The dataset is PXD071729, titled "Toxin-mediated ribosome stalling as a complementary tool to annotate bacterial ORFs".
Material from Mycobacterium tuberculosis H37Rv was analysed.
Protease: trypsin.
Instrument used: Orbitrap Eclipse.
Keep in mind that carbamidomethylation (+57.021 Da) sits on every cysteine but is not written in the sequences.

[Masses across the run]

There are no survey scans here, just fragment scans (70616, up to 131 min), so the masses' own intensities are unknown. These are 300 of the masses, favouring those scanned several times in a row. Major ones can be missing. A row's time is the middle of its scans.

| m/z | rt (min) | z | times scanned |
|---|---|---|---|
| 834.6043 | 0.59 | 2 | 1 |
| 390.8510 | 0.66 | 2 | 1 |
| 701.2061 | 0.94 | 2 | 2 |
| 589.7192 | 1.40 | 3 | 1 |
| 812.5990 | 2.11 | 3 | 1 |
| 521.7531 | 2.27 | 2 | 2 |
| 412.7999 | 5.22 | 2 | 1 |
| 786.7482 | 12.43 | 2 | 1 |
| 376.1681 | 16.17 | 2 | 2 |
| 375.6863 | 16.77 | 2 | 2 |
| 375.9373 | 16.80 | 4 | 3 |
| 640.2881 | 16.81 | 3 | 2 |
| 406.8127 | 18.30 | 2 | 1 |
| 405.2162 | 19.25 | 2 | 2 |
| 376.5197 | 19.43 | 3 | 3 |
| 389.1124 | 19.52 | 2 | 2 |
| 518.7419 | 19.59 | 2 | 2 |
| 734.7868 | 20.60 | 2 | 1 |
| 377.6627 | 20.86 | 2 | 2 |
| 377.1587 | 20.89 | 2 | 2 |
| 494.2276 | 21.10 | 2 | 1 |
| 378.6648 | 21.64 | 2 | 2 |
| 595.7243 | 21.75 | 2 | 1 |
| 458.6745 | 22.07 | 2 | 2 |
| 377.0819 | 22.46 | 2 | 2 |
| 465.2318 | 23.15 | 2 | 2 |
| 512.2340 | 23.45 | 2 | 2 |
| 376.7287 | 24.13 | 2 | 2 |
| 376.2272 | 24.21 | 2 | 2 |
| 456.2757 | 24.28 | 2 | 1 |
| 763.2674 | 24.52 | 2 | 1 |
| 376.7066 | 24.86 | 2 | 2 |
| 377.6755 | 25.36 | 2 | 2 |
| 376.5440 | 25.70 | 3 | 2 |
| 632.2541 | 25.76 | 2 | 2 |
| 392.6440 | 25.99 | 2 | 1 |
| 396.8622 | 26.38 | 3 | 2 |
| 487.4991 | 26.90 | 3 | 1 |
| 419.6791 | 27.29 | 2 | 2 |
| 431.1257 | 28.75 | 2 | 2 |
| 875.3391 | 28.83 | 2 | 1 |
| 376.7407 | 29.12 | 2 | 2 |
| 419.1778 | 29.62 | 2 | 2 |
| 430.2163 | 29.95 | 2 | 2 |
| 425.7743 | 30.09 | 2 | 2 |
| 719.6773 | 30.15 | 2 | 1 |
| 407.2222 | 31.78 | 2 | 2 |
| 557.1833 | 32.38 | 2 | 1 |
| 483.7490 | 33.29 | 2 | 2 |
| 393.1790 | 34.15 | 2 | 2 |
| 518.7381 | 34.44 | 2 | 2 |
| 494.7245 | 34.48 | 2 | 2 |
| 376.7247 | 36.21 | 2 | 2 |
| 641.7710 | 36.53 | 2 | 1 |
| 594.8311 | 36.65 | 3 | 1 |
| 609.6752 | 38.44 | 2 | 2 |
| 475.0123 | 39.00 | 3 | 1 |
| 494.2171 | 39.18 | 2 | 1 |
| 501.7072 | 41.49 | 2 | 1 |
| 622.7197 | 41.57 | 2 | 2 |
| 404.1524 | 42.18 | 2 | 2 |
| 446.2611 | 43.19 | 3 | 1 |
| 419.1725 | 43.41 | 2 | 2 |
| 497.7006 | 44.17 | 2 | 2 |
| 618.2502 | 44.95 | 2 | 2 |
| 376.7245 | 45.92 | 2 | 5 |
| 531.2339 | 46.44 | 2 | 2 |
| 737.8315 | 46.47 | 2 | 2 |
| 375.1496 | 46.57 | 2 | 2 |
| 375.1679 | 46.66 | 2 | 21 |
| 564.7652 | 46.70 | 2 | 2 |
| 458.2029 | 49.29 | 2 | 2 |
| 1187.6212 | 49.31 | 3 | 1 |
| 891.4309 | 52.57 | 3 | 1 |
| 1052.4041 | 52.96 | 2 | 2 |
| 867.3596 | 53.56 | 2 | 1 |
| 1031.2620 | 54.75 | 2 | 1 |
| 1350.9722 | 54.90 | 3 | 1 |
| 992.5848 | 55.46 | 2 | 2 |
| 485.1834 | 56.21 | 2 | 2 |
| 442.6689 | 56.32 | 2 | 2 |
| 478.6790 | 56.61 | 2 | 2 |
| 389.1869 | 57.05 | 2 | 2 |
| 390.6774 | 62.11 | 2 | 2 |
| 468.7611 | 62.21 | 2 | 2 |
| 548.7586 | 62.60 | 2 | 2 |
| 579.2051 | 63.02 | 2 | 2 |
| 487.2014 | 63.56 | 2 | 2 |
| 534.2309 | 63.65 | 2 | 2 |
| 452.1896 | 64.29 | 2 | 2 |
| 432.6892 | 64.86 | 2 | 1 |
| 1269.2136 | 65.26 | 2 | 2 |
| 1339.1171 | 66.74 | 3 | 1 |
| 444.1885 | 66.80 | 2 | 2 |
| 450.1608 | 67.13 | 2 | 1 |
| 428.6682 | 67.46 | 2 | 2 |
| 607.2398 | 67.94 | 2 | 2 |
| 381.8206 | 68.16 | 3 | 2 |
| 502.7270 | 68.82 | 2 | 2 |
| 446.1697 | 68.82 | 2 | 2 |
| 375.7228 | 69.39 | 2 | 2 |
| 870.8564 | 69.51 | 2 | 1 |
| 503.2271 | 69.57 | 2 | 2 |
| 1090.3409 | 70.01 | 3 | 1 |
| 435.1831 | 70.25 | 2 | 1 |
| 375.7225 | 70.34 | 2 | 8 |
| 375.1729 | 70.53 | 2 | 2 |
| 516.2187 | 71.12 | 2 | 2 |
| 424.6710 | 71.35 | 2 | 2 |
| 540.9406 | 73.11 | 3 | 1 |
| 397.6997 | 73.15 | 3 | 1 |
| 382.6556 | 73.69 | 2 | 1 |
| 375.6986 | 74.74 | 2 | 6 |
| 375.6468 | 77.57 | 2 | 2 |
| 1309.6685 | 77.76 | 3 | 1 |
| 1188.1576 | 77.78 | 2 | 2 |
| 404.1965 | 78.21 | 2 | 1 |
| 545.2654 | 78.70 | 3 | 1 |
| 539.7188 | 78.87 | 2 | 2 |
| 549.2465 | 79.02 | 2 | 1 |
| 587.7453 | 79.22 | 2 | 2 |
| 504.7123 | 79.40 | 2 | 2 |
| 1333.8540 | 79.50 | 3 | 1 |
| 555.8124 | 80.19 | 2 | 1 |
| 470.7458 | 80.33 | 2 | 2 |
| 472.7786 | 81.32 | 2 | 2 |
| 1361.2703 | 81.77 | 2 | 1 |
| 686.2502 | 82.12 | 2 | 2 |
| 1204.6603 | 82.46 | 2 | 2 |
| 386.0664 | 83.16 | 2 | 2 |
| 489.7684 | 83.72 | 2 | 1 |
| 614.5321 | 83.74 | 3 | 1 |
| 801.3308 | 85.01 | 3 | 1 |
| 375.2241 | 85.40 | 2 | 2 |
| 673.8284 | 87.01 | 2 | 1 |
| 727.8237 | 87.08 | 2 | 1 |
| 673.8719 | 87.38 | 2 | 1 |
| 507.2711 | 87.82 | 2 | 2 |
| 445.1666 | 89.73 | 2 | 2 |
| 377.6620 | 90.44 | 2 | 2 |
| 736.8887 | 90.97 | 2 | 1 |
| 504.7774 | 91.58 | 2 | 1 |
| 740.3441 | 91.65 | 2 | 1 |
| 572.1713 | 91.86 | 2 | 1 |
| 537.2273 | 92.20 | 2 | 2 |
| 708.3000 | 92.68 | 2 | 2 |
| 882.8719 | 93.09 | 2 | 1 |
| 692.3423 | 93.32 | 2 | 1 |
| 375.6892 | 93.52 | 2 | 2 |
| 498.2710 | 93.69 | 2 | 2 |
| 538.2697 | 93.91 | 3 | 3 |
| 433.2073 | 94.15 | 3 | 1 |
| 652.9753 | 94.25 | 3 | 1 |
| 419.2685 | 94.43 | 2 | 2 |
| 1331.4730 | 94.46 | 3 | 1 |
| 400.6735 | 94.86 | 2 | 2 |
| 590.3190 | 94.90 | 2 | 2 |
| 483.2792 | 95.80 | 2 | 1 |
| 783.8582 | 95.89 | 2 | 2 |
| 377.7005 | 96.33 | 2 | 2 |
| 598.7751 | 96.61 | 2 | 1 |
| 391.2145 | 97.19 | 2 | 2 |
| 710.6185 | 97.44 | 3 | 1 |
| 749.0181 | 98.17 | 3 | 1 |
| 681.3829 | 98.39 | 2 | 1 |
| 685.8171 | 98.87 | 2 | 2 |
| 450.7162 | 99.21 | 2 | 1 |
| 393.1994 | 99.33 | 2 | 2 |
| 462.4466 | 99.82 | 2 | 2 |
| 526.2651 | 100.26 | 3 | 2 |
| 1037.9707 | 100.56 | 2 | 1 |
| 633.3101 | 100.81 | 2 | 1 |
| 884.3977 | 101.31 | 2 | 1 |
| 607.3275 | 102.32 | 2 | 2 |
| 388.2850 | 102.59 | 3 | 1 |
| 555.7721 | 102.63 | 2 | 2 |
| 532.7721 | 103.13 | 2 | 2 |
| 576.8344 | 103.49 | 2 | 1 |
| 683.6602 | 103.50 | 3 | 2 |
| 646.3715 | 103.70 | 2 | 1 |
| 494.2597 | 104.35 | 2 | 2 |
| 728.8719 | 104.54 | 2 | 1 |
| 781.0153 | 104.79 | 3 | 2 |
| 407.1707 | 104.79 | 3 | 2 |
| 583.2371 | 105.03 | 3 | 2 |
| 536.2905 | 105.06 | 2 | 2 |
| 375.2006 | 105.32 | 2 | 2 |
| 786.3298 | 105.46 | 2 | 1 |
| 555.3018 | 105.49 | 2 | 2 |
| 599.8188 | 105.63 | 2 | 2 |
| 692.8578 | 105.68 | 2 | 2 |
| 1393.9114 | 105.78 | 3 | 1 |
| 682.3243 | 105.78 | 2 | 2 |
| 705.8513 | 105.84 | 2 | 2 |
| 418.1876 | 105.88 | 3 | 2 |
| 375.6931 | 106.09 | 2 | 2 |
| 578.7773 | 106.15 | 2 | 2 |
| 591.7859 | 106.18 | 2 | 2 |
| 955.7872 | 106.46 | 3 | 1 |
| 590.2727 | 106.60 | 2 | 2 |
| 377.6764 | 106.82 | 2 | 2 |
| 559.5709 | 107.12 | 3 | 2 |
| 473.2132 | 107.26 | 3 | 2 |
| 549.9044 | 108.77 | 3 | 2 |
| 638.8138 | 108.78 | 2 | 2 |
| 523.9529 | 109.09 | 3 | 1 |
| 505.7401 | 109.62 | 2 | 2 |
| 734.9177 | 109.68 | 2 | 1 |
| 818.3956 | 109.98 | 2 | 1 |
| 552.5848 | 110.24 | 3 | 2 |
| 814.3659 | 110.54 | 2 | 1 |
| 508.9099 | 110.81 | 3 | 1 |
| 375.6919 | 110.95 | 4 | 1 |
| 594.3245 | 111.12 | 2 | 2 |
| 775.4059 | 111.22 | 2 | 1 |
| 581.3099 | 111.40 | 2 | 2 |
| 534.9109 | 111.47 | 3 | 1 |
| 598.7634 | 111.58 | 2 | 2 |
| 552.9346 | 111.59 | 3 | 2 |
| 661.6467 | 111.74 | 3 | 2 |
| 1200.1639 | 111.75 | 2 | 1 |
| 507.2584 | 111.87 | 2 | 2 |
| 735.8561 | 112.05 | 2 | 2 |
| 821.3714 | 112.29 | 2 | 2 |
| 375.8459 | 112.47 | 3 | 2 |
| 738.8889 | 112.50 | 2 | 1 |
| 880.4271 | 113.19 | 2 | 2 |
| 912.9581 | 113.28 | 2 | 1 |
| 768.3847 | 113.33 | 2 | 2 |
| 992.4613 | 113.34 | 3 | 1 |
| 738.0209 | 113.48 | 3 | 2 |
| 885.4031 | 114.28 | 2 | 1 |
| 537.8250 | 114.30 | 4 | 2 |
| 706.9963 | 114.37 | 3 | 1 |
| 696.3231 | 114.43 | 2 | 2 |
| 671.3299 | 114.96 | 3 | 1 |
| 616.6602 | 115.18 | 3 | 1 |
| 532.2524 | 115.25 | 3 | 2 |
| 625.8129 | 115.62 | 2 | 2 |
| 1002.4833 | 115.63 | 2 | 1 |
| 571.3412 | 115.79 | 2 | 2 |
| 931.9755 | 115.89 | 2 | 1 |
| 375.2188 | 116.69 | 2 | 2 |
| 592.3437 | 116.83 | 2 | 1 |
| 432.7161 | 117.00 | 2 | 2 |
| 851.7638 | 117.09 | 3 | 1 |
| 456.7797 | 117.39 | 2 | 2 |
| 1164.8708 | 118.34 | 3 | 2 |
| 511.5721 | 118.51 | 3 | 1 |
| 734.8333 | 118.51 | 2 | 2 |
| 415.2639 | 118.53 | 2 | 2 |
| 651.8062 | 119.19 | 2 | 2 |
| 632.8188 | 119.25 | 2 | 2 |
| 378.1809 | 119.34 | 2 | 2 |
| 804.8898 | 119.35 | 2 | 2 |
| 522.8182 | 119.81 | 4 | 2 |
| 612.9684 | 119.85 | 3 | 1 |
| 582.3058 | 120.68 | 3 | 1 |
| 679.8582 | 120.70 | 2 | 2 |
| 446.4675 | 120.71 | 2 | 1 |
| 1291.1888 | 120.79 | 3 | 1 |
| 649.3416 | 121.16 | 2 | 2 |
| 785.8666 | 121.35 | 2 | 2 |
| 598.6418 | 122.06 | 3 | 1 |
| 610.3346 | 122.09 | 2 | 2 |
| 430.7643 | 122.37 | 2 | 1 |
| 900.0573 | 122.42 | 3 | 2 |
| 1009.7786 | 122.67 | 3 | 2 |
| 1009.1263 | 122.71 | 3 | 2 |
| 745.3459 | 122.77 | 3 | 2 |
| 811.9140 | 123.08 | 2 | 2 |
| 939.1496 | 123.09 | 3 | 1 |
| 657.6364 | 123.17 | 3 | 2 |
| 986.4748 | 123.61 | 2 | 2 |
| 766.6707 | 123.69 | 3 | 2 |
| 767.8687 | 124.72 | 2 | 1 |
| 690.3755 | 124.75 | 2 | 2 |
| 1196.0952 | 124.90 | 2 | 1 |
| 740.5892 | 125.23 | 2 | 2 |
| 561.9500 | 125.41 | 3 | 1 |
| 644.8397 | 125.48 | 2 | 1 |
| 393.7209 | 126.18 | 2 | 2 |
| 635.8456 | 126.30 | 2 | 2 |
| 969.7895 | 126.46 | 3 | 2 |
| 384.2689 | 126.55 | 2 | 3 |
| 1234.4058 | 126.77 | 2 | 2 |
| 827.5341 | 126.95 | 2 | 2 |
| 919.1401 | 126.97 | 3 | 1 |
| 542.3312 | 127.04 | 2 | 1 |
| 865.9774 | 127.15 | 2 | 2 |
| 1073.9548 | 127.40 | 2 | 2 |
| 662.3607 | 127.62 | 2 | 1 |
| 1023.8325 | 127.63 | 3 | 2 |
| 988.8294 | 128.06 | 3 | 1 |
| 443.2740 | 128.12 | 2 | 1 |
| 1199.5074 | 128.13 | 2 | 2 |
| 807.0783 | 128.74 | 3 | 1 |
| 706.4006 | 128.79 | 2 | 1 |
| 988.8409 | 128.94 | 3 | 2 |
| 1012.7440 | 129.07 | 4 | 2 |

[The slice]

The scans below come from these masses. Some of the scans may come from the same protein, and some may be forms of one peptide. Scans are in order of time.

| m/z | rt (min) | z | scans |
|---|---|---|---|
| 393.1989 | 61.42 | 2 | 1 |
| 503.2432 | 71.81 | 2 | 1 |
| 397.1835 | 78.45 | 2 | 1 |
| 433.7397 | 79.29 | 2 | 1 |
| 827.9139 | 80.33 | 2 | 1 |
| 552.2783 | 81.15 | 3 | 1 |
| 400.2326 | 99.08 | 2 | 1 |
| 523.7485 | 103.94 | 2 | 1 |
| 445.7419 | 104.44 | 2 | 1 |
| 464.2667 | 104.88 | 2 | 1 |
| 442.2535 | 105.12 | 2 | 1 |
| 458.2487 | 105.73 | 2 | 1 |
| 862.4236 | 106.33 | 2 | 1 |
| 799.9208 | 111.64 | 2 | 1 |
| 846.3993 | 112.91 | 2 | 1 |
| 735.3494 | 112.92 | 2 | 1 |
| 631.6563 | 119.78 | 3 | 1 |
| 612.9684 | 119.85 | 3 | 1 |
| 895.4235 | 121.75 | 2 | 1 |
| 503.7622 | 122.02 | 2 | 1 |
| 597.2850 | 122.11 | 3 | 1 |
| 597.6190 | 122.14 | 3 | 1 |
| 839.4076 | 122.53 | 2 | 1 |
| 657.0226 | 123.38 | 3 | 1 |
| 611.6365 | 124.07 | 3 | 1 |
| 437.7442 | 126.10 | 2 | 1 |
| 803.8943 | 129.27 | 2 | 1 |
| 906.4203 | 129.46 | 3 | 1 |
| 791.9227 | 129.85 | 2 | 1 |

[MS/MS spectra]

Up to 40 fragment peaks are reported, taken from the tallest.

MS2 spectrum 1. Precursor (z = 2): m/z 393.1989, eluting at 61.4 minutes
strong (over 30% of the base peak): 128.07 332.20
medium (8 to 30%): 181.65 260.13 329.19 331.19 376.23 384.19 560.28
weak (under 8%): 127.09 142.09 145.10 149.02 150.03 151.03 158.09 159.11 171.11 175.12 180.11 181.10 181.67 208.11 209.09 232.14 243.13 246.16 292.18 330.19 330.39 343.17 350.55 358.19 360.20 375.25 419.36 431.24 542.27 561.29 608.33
Assignment: QPEAQGR (prob. 0.99)
Protein: ATP synthase subunit c (atpE, P9WPS1)
Explained peaks:
158.09 → y_1-NH3
175.12 → y_1
208.11 → b_2-H2O
209.09 → b_2-NH3
232.14 → y_2
343.17 → y_3-NH3
360.20 → y_3
384.19 → precursor-H2O(2+)
431.24 → y_4
542.27 → y_5-H2O
560.28 → y_5

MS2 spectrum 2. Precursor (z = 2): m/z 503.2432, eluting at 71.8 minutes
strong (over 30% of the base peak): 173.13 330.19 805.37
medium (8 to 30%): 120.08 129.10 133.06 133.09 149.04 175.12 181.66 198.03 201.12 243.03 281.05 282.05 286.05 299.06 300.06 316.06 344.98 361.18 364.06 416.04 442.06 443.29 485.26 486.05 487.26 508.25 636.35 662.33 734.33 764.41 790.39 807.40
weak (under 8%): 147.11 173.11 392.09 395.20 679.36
Assignment: TVASCPNTR (prob. 0.98)
Protein: Carboxylesterase Culp1 (cut7, P9WP43)
Explained peaks:
173.13 → a_2
175.12 → y_1
201.12 → b_2
487.26 → y_4
734.33 → y_6
805.37 → y_7

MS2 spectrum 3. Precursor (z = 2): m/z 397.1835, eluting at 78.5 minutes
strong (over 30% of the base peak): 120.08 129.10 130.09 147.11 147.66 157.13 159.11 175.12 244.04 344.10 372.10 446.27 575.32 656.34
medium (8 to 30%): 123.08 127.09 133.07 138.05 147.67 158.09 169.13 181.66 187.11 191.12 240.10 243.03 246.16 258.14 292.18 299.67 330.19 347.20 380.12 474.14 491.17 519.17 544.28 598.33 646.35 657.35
Assignment: no reliable match

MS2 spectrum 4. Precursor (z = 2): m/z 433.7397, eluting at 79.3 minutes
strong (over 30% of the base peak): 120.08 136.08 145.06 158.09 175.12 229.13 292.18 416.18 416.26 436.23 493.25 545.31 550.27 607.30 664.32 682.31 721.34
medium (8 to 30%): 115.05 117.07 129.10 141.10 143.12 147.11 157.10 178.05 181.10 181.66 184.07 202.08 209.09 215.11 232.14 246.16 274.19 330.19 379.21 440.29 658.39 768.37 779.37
Assignment: [-17.0265]-QPLEAVAR (prob. 0.99)
Protein: NYN domain-containing protein (Rv0207c, P96389)
Explained peaks:
158.09 → y_1-NH3
175.12 → y_1
181.10 → a_2
209.09 → b_2
229.13 → y_2-NH3
246.16 → y_2
416.26 → y_4
545.31 → y_5
658.39 → y_6

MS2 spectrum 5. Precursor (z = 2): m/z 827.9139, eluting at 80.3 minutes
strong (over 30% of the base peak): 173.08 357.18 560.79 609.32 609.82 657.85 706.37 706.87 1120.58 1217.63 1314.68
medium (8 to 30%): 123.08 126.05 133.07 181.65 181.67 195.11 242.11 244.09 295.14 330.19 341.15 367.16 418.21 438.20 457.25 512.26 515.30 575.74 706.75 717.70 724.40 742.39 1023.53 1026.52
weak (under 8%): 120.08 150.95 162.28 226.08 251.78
Assignment: GDAPPPPPGQPEPGVSR (prob. 0.90)
Protein: Transcription termination/antitermination protein NusA (nusA, P9WIV3)
Explained peaks:
195.11 → internal PP
226.08 → b_3-H2O
244.09 → b_3
341.15 → b_4
438.20 → b_5
512.26 → y_10(2+)
515.30 → y_5
560.79 → y_11(2+)
609.32 → y_12(2+)
609.82 → y_12(2+) iso1
657.85 → y_13(2+)
706.37 → y_14(2+)
706.87 → y_14(2+) iso1
1023.53 → y_10
1120.58 → y_11
1217.63 → y_12
1314.68 → y_13

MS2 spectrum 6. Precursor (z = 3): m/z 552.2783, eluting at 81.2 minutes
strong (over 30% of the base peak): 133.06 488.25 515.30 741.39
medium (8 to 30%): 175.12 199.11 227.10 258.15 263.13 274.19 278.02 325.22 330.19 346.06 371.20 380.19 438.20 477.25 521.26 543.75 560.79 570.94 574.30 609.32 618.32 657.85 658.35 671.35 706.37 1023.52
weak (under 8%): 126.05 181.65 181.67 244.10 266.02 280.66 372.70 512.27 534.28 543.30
The same neutral mass as scan 5, in a different charge state. Shared peaks include scan 5's b_5, y_5, y_10, y_10(2+), y_11(2+), y_12(2+), y_13(2+) and y_14(2+).
Assignment: GDAPPPPPGQPEPGVSR (prob. 0.99)
Protein: Transcription termination/antitermination protein NusA (nusA, P9WIV3)
Explained peaks:
175.12 → y_1
199.11 → internal PE-CO
227.10 → internal PE
244.10 → b_3
258.15 → y_5(2+)
371.20 → y_7(2+)
380.19 → internal PPGQ
438.20 → b_5
477.25 → internal PPPGQ
512.27 → y_10(2+)
515.30 → y_5
560.79 → y_11(2+)
574.30 → internal PPPPGQ
609.32 → y_12(2+)
657.85 → y_13(2+)
658.35 → y_13(2+) iso1
706.37 → y_14(2+)
741.39 → y_7
1023.52 → y_10

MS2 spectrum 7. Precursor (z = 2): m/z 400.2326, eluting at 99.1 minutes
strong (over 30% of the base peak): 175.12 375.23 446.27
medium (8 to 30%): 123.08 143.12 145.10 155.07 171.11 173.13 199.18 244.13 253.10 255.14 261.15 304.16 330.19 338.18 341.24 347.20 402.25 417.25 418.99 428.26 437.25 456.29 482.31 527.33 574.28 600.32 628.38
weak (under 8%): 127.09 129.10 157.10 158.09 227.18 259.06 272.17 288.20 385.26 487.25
Assignment: no confident match

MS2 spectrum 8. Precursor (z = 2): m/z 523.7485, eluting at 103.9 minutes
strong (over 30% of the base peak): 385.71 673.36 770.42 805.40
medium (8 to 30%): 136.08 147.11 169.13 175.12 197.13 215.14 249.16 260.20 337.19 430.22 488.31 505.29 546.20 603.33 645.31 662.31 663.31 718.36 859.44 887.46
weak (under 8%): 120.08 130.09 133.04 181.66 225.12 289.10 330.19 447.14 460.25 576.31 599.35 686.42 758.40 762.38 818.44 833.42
Assignment: GACIGPMGQR (prob. 0.90)
Protein: Transcription termination/antitermination protein NusA (nusA, P9WIV3)
Explained peaks:
133.04 → C(cam) immonium
175.12 → y_1
289.10 → b_3
645.31 → y_6
758.40 → y_7
Another precursor seems to contribute: ELSDDEVIK (2+), giving y_1 147.11, y_2 260.20, y_4 488.31, y_5 603.33, y_6 718.36, y_7 805.40

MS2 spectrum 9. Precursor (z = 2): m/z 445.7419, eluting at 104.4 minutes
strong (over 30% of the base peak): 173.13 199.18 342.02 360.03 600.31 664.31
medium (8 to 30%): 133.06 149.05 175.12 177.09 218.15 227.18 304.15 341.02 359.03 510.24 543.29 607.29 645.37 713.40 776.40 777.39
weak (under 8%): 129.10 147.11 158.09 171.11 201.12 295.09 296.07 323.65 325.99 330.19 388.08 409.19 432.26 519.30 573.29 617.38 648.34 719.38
Assignment: ILGPTSM[+15.9949]R (prob. 0.99)
Protein: Probable cysteine desulfurase (csd, P9WQ69)
Explained peaks:
158.09 → y_1-NH3
175.12 → y_1
199.18 → a_2
227.18 → b_2
304.15 → y_5(2+)
323.65 → y_6-H2O(2+)
409.19 → y_3
510.24 → y_4
543.29 → y_5-CH4SO
600.31 → y_6-CH4SO
607.29 → y_5
664.31 → y_6
713.40 → y_7-CH4SO
777.39 → y_7

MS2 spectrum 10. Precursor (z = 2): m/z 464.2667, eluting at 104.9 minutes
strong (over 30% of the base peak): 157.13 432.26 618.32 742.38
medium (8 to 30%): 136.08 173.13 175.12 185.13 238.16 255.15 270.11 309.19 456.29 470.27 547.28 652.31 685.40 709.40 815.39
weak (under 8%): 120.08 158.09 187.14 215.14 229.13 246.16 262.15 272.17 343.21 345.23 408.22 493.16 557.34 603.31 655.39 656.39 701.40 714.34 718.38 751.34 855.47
Assignment: LEQTALPR (prob. 0.90)
Protein: Possible RNA methyltransferase (RNA methylase) (Rv0380c, O53715)
Explained peaks:
158.09 → y_1-NH3
175.12 → y_1
215.14 → a_2
255.15 → y_2-NH3
272.17 → y_2
456.29 → y_4
557.34 → y_5
685.40 → y_6

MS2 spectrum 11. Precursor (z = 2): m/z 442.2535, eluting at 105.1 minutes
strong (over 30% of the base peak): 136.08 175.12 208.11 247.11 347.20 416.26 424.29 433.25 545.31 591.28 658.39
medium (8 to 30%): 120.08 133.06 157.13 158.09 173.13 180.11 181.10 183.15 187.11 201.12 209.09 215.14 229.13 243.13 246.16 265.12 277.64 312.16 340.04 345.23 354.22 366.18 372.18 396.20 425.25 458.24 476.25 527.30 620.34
Compared with scan 4, this peptide measures about 17.03 Da heavier. The peaks in common include that scan's y_1, y_2, y_4, y_5 and y_6.
Assignment: QPLEAVAR (prob. 0.99)
Protein: NYN domain-containing protein (Rv0207c, P96389)
Explained peaks:
158.09 → y_1-NH3
175.12 → y_1
208.11 → b_2-H2O
209.09 → b_2-NH3
215.14 → internal LE-CO
229.13 → y_2-NH3
243.13 → internal LE
246.16 → y_2
345.23 → y_3
416.26 → y_4
433.25 → precursor-H2O(2+)
527.30 → y_5-H2O
545.31 → y_5
620.34 → b_6-H2O
658.39 → y_6

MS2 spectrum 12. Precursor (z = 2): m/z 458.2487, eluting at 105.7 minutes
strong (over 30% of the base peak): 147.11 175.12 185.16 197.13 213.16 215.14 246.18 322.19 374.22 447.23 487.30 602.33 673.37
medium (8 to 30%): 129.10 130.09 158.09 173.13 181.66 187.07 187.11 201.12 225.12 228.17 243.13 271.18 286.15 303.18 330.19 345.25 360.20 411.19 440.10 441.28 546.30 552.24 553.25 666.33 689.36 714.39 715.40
Assignment: ELADIAQR (prob. 0.99)
Protein: Probable pyruvate, phosphate dikinase PpdK (ppdK, O06579)
Explained peaks:
158.09 → y_1-NH3
175.12 → y_1
187.07 → internal AD
215.14 → a_2
225.12 → b_2-H2O
243.13 → b_2
286.15 → y_2-NH3
303.18 → y_2
374.22 → y_3
411.19 → b_4-H2O
487.30 → y_4
602.33 → y_5
673.37 → y_6

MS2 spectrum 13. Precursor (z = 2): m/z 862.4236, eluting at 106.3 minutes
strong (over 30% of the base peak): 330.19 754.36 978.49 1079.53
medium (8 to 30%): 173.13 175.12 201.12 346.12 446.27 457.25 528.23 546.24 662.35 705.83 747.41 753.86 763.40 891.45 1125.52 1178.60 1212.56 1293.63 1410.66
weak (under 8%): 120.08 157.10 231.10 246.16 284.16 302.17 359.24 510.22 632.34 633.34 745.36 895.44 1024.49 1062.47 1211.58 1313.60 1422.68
Assignment: SLTEDVTSQTSESLAR (prob. 0.99)
Protein: NYN domain-containing protein (Rv0207c, P96389)
Explained peaks:
173.13 → a_2
175.12 → y_1
201.12 → b_2
231.10 → internal TE
246.16 → y_2
284.16 → b_3-H2O
302.17 → b_3
346.12 → internal TED
359.24 → y_3
446.27 → y_4
528.23 → b_5-H2O
546.24 → b_5
662.35 → y_6
763.40 → y_7
891.45 → y_8
978.49 → y_9
1079.53 → y_10
1178.60 → y_11
1293.63 → y_12
1422.68 → y_13

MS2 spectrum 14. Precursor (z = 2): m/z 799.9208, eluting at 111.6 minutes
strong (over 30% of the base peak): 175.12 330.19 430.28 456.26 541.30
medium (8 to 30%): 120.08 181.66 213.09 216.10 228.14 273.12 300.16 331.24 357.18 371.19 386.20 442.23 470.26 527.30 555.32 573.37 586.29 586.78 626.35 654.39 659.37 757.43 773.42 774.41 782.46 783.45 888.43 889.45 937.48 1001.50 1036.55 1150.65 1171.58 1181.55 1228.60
Assignment: NTGLLVM[+15.9949]NNVAPPSR (prob. 0.99)
Protein: Anti-sigma-K factor RskA (rskA, P9WGX5)
Explained peaks:
175.12 → y_1
216.10 → b_2
273.12 → b_3
386.20 → b_4
456.26 → y_4
527.30 → y_5
1001.50 → y_9
1036.55 → y_10-CH4SO

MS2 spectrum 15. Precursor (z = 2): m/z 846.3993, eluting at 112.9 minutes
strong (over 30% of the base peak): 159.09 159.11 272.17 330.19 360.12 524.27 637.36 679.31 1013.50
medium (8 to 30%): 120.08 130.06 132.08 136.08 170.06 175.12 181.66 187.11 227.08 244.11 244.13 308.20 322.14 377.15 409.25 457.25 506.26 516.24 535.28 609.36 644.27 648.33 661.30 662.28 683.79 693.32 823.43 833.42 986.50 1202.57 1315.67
Assignment: TGYATNAPPITDIWGD (prob. 0.90)
Protein: Phosphatidylinositol-3-phosphatase (sapM, O53361)
Explained peaks:
136.08 → Y immonium
159.09 → W immonium
308.20 → internal PPI
322.14 → b_3
377.15 → y_3
516.24 → internal TDIW
524.27 → internal PPITD
637.36 → internal PPITDI
661.30 → b_7-H2O
662.28 → b_7-NH3
679.31 → b_7
986.50 → b_10
1013.50 → y_9
1202.57 → b_12
1315.67 → b_13

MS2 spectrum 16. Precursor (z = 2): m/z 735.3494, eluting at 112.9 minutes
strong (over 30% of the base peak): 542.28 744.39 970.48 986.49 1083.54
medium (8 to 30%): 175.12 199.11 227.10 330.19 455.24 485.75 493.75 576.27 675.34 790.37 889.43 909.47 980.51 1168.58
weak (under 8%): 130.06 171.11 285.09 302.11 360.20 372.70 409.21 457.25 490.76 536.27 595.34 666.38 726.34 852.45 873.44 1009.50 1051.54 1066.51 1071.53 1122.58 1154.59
Assignment: WDPTPEPEITER (prob. 0.99)
Protein: D-amino-acid oxidase (dao, P9WP27)
Explained peaks:
175.12 → y_1
302.11 → b_2
372.70 → y_6(2+)
485.75 → y_8(2+)
536.27 → y_9(2+)
726.34 → precursor-H2O(2+)
744.39 → y_6
873.44 → y_7
970.48 → y_8
1071.53 → y_9
1168.58 → y_10
Another precursor seems to contribute: LPEVGVAGEGAAAPPVDVSEANR (3+), giving y_3 360.20, y_5 576.27, b_6 595.34, b_7 666.38, y_6 675.34, y_7 790.37, b_9 852.45, y_8 889.43, b_10 909.47, b_11 980.51, y_9 986.49, b_12 1051.54, y_10 1083.54, b_13 1122.58

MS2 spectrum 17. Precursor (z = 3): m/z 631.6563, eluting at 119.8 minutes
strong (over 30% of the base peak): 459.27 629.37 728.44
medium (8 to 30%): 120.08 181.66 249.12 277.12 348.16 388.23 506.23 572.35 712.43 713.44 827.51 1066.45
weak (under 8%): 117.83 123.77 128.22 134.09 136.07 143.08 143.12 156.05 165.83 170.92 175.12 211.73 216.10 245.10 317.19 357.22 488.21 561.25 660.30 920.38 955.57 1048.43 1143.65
Assignment: FEAGTPM[+15.9949]TSQVVGLAAAAR (prob. 0.99)
Protein: Probable cysteine desulfurase (csd, P9WQ69)
Explained peaks:
120.08 → F immonium
143.08 → internal AA
175.12 → y_1
216.10 → internal SQ
245.10 → internal PM[+15.9949]
249.12 → a_2
277.12 → b_2
317.19 → y_3
348.16 → b_3
388.23 → y_4
459.27 → y_5
488.21 → b_5-H2O
506.23 → b_5
572.35 → y_6
629.37 → y_7
660.30 → internal PM[+15.9949]TSQV
728.44 → y_8
827.51 → y_9
920.38 → b_9-H2O
955.57 → y_10
1048.43 → b_10-H2O
1066.45 → b_10
1143.65 → y_12

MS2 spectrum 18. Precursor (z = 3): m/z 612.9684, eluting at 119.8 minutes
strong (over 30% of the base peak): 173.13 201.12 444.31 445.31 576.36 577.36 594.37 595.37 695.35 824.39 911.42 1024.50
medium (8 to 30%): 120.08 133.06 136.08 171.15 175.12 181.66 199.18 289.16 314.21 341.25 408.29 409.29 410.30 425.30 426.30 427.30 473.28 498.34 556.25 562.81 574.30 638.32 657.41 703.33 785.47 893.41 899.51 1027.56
Assignment: LIATGGM[+15.9949]GQVW[+3.9949]EAVDNR (prob. 0.40); else something unlisted (prob. 0.60)
Protein: Serine/threonine-protein kinase PknA (pknA, P9WI83), if the peptide is right
Explained peaks:
175.12 → y_1
199.18 → a_2
289.16 → y_2
574.30 → y_5
703.33 → y_6
893.41 → y_7

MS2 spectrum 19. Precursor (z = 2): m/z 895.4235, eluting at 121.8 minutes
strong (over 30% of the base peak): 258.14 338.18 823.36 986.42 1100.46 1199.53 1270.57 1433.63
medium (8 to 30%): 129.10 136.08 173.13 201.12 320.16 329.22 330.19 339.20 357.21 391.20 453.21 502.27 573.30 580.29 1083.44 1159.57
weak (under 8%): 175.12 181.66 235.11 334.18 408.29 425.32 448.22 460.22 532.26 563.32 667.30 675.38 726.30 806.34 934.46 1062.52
Assignment: SIGVYAVNYPASDDYR (prob. 0.99)
Protein: Carboxylesterase Culp1 (cut7, P9WP43)
Explained peaks:
136.08 → Y immonium
173.13 → a_2
175.12 → y_1
201.12 → b_2
235.11 → internal YA
258.14 → b_3
320.16 → internal GVY
329.22 → a_4
334.18 → internal VYA
338.18 → y_2
339.20 → b_4-H2O
357.21 → b_4
391.20 → internal GVYA
448.22 → internal YAVN
453.21 → y_3
502.27 → b_5-H2O
573.30 → b_6-H2O
726.30 → y_6
806.34 → y_7-NH3
823.36 → y_7
986.42 → y_8
1083.44 → y_9-NH3
1100.46 → y_9
1199.53 → y_10
1270.57 → y_11
1433.63 → y_12

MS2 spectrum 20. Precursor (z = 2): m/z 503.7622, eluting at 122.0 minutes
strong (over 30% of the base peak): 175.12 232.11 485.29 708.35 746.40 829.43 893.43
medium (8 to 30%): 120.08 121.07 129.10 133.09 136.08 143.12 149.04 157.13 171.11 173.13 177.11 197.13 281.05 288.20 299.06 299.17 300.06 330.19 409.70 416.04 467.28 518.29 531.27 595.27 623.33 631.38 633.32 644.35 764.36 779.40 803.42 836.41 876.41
Assignment: IGQLCM[+15.9949]LR (prob. 0.99)
Protein: dCTP deaminase, dUMP-forming (dcd, P9WP17)
Explained peaks:
143.12 → a_2
171.11 → b_2
175.12 → y_1
288.20 → y_2
299.17 → b_3
531.27 → y_4-CH4SO
595.27 → y_4
644.35 → y_5-CH4SO
708.35 → y_5
829.43 → y_7-CH4SO
836.41 → y_6
876.41 → y_7-NH3
893.43 → y_7

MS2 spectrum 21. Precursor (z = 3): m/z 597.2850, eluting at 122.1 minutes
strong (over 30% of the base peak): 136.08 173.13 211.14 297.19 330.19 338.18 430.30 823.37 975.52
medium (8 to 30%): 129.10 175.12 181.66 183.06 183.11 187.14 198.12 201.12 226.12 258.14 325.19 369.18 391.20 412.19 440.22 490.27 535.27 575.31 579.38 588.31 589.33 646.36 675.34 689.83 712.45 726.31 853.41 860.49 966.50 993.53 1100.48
Same neutral mass as scan 19, in a different charge state and at about the same time. Recurring here: that scan's b_2, b_3, y_1, y_2, y_6, y_7 and y_9.
Assignment: SIGVYAVNYPASDDYR (prob. 0.90)
Protein: Carboxylesterase Culp1 (cut7, P9WP43)
Explained peaks:
136.08 → Y immonium
173.13 → a_2
175.12 → y_1
183.11 → b_2-H2O
201.12 → b_2
258.14 → b_3
338.18 → y_2
391.20 → internal GVYA
412.19 → y_7(2+)
726.31 → y_6
823.37 → y_7
1100.48 → y_9

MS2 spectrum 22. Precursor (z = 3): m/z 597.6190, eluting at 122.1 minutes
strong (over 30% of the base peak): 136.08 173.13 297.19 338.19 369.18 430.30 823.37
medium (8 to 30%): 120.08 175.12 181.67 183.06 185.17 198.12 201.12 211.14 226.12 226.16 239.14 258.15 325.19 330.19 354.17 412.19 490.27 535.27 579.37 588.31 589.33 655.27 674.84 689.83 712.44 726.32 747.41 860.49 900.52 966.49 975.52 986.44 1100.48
Assignment: SIGVYAVNYPASDDYR with an M+1 precursor (prob. 0.99)
Protein: Carboxylesterase Culp1 (cut7, P9WP43)
Explained peaks:
136.08 → Y immonium
173.13 → a_2
175.12 → y_1
201.12 → b_2
258.15 → b_3
338.19 → y_2
412.19 → y_7(2+)
655.27 → y_5
726.32 → y_6
823.37 → y_7
986.44 → y_8
1100.48 → y_9

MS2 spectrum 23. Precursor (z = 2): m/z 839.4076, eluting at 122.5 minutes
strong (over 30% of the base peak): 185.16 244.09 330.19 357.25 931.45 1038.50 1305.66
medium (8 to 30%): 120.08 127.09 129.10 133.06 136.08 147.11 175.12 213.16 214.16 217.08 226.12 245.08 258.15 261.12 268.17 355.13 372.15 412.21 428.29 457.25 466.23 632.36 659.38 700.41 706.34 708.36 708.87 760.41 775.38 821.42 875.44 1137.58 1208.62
Assignment: DQQPAVYDQLMAAAR with an M+1 precursor (prob. 0.99)
Protein: Probable pyruvate, phosphate dikinase PpdK (ppdK, O06579)
Explained peaks:
136.08 → Y immonium
175.12 → y_1
226.12 → internal QP
244.09 → b_2
268.17 → internal PAV
355.13 → b_3-NH3
372.15 → b_3
632.36 → y_6
708.36 → y_13-H2O(2+)
708.87 → y_13-H2O(2+) iso1
760.41 → y_7
875.44 → y_8
1038.50 → y_9
1137.58 → y_10
1208.62 → y_11
1305.66 → y_12

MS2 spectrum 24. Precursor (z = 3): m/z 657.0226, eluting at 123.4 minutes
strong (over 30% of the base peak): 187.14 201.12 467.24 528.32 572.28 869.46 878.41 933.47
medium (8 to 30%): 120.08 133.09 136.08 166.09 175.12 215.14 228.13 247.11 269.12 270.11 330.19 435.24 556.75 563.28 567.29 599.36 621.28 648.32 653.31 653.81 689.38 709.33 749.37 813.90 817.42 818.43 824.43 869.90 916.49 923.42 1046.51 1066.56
Assignment: LTGVVVVTGPPTGGLTQCGR (prob. 0.90)
Protein: Mycolipanoate synthase (msl3, A0A089QRB9)
Explained peaks:
175.12 → y_1
187.14 → a_2
215.14 → b_2
228.13 → internal GGL
572.28 → y_11(2+)
621.28 → y_5
869.46 → y_18-NH3(2+)
1046.51 → y_10

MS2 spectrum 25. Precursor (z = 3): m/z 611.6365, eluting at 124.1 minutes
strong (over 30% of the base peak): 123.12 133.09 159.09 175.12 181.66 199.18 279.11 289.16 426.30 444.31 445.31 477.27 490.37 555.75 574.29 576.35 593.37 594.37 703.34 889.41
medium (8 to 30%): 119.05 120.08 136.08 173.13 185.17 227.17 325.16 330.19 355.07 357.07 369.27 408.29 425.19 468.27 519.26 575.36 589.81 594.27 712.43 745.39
Assignment: LIATGGM[+15.9949]GQVWEAVDNR (prob. 0.90)
Protein: Serine/threonine-protein kinase PknA (pknA, P9WI83)
Explained peaks:
159.09 → W immonium
175.12 → y_1
199.18 → a_2
227.17 → b_2
289.16 → y_2
574.29 → y_5
703.34 → y_6
889.41 → y_7

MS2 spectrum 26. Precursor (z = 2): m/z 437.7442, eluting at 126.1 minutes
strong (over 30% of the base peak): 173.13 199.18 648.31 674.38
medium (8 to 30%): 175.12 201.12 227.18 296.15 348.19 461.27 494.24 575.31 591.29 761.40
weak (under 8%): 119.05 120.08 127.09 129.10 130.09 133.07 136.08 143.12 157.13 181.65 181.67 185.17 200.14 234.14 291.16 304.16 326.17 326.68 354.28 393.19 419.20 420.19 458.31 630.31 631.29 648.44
Relative to scan 9, this peptide measures about 16.00 Da lighter. Recurring here: scan 9's b_2 and y_1. Shifted by that mass, divided by the ion's charge: that scan's y_3 to 393.19, y_4 to 494.24, y_5 to 591.29, y_5(2+) to 296.15, y_6 to 648.31.
Assignment: ILGPTSMR (prob. 0.99)
Protein: Probable cysteine desulfurase (csd, P9WQ69)
Explained peaks:
175.12 → y_1
199.18 → a_2
227.18 → b_2
296.15 → y_5(2+)
393.19 → y_3
494.24 → y_4
591.29 → y_5
630.31 → y_6-H2O
631.29 → y_6-NH3
648.31 → y_6
761.40 → y_7

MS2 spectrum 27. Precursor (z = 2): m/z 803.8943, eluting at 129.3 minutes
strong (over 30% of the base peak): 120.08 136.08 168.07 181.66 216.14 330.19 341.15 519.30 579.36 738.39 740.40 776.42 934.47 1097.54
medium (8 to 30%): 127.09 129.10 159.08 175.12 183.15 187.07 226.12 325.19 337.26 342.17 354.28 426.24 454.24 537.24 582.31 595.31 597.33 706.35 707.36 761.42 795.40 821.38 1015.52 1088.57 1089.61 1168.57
Assignment: GGNPLAYLDSGATSQR (prob. 0.90)
Protein: Probable cysteine desulfurase (csd, P9WQ69)
Explained peaks:
136.08 → Y immonium
175.12 → y_1
706.35 → y_7
795.40 → precursor-NH3(2+)
821.38 → y_8
934.47 → y_9
1097.54 → y_10
1168.57 → y_11

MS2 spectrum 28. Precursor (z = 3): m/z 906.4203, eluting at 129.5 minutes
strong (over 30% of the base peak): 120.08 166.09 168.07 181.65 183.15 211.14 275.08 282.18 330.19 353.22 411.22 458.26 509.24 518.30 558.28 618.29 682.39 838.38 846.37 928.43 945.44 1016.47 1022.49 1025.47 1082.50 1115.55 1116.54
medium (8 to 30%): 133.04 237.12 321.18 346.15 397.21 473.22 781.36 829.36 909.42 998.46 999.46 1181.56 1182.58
Assignment: LFSGQVGTGCGPASSEVGPFYCPVDK with an M+1 precursor (prob. 0.90)
Protein: Uncharacterized protein Rv2575 (Rv2575, P9WL85)
Explained peaks:
120.08 → F immonium
133.04 → C(cam) immonium
458.26 → y_4
618.29 → y_5
781.36 → y_6
928.43 → y_7
1025.47 → y_8
1082.50 → y_9
1181.56 → y_10

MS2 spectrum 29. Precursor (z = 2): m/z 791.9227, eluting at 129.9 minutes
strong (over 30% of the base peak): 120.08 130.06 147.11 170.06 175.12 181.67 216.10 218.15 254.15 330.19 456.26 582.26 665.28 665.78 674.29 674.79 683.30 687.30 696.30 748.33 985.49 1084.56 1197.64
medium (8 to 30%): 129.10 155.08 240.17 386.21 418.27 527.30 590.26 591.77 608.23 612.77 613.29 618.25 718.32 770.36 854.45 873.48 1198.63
Relative to scan 14, the neutral mass is about 16.00 Da lighter. Recurring here: that scan's b_2, b_4, y_1, y_4 and y_5. Shifted by that mass: scan 14's y_9 to 985.49.
Assignment: NTGLLVMNNVAPPSR (prob. 0.99)
Protein: Anti-sigma-K factor RskA (rskA, P9WGX5)
Explained peaks:
175.12 → y_1
216.10 → b_2
386.21 → b_4
456.26 → y_4
527.30 → y_5
854.45 → y_8
985.49 → y_9
1084.56 → y_10
1197.64 → y_11

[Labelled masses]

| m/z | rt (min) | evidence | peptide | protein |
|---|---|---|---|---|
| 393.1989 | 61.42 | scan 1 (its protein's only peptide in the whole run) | QPEAQGR | atpE (rests on one peptide) |
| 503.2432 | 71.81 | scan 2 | TVASCPNTR | cut7 |
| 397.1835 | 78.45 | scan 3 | unknown | - |
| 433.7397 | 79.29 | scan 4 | [-17.0265]-QPLEAVAR | NYN domain-containing protein (P96389) |
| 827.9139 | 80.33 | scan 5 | GDAPPPPPGQPEPGVSR | nusA |
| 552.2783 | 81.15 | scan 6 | GDAPPPPPGQPEPGVSR | nusA |
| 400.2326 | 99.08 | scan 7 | unknown | - |
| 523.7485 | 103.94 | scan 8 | GACIGPMGQR | nusA |
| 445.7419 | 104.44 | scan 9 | ILGPTSM[+15.9949]R | csd |
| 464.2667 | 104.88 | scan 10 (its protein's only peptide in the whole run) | LEQTALPR | Possible RNA methyltransferase (RNA methylase) (O53715) (rests on one peptide) |
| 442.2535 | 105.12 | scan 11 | QPLEAVAR | NYN domain-containing protein (P96389) |
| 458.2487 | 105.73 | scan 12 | ELADIAQR | ppdK |
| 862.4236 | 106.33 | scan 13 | SLTEDVTSQTSESLAR | NYN domain-containing protein (P96389) |
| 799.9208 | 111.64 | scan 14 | NTGLLVM[+15.9949]NNVAPPSR | rskA |
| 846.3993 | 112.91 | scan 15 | TGYATNAPPITDIWGD | sapM |
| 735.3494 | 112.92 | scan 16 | WDPTPEPEITER | dao |
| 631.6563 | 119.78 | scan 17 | FEAGTPM[+15.9949]TSQVVGLAAAAR | csd |
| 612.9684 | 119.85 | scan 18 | LIATGGM[+15.9949]GQVW[+3.9949]EAVDNR (only a guess) | pknA, if the peptide is right |
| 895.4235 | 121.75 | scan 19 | SIGVYAVNYPASDDYR | cut7 |
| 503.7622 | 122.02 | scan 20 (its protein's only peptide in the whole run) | IGQLCM[+15.9949]LR | dcd (rests on one peptide) |
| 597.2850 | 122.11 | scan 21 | SIGVYAVNYPASDDYR | cut7 |
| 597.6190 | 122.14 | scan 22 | SIGVYAVNYPASDDYR with an M+1 precursor | cut7 |
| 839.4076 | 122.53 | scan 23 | DQQPAVYDQLMAAAR with an M+1 precursor | ppdK |
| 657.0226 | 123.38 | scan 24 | LTGVVVVTGPPTGGLTQCGR | msl3 |
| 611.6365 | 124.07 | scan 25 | LIATGGM[+15.9949]GQVWEAVDNR | pknA |
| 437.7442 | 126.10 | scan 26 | ILGPTSMR | csd |
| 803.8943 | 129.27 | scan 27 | GGNPLAYLDSGATSQR | csd |
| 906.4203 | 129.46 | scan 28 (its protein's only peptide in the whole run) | LFSGQVGTGCGPASSEVGPFYCPVDK with an M+1 precursor | Rv2575 (rests on one peptide) |
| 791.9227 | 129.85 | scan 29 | NTGLLVMNNVAPPSR | rskA |

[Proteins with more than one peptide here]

- Scans 2, 19, 21 and 22: 2 peptides of Carboxylesterase Culp1 (cut7, P9WP43). These scans cover residues 71-86 and 103-111 of its 217 residues.
- Scans 4, 11 and 13: 2 peptides of NYN domain-containing protein (Rv0207c, P96389). These scans cover residues 2-17 and 167-174 of its 242 residues.
- Scans 5, 6 and 8: 2 peptides of Transcription termination/antitermination protein NusA (nusA, P9WIV3). These scans cover residues 233-242 and 325-341 of its 347 residues.
- Scans 9, 17, 26 and 27: 3 peptides of Probable cysteine desulfurase (csd, P9WQ69). These scans cover residues 26-41, 280-298 and 331-338 of its 417 residues.
- Scans 12 and 23: 2 peptides of Probable pyruvate, phosphate dikinase PpdK (ppdK, O06579). These scans cover residues 263-277 and 480-487 of its 490 residues.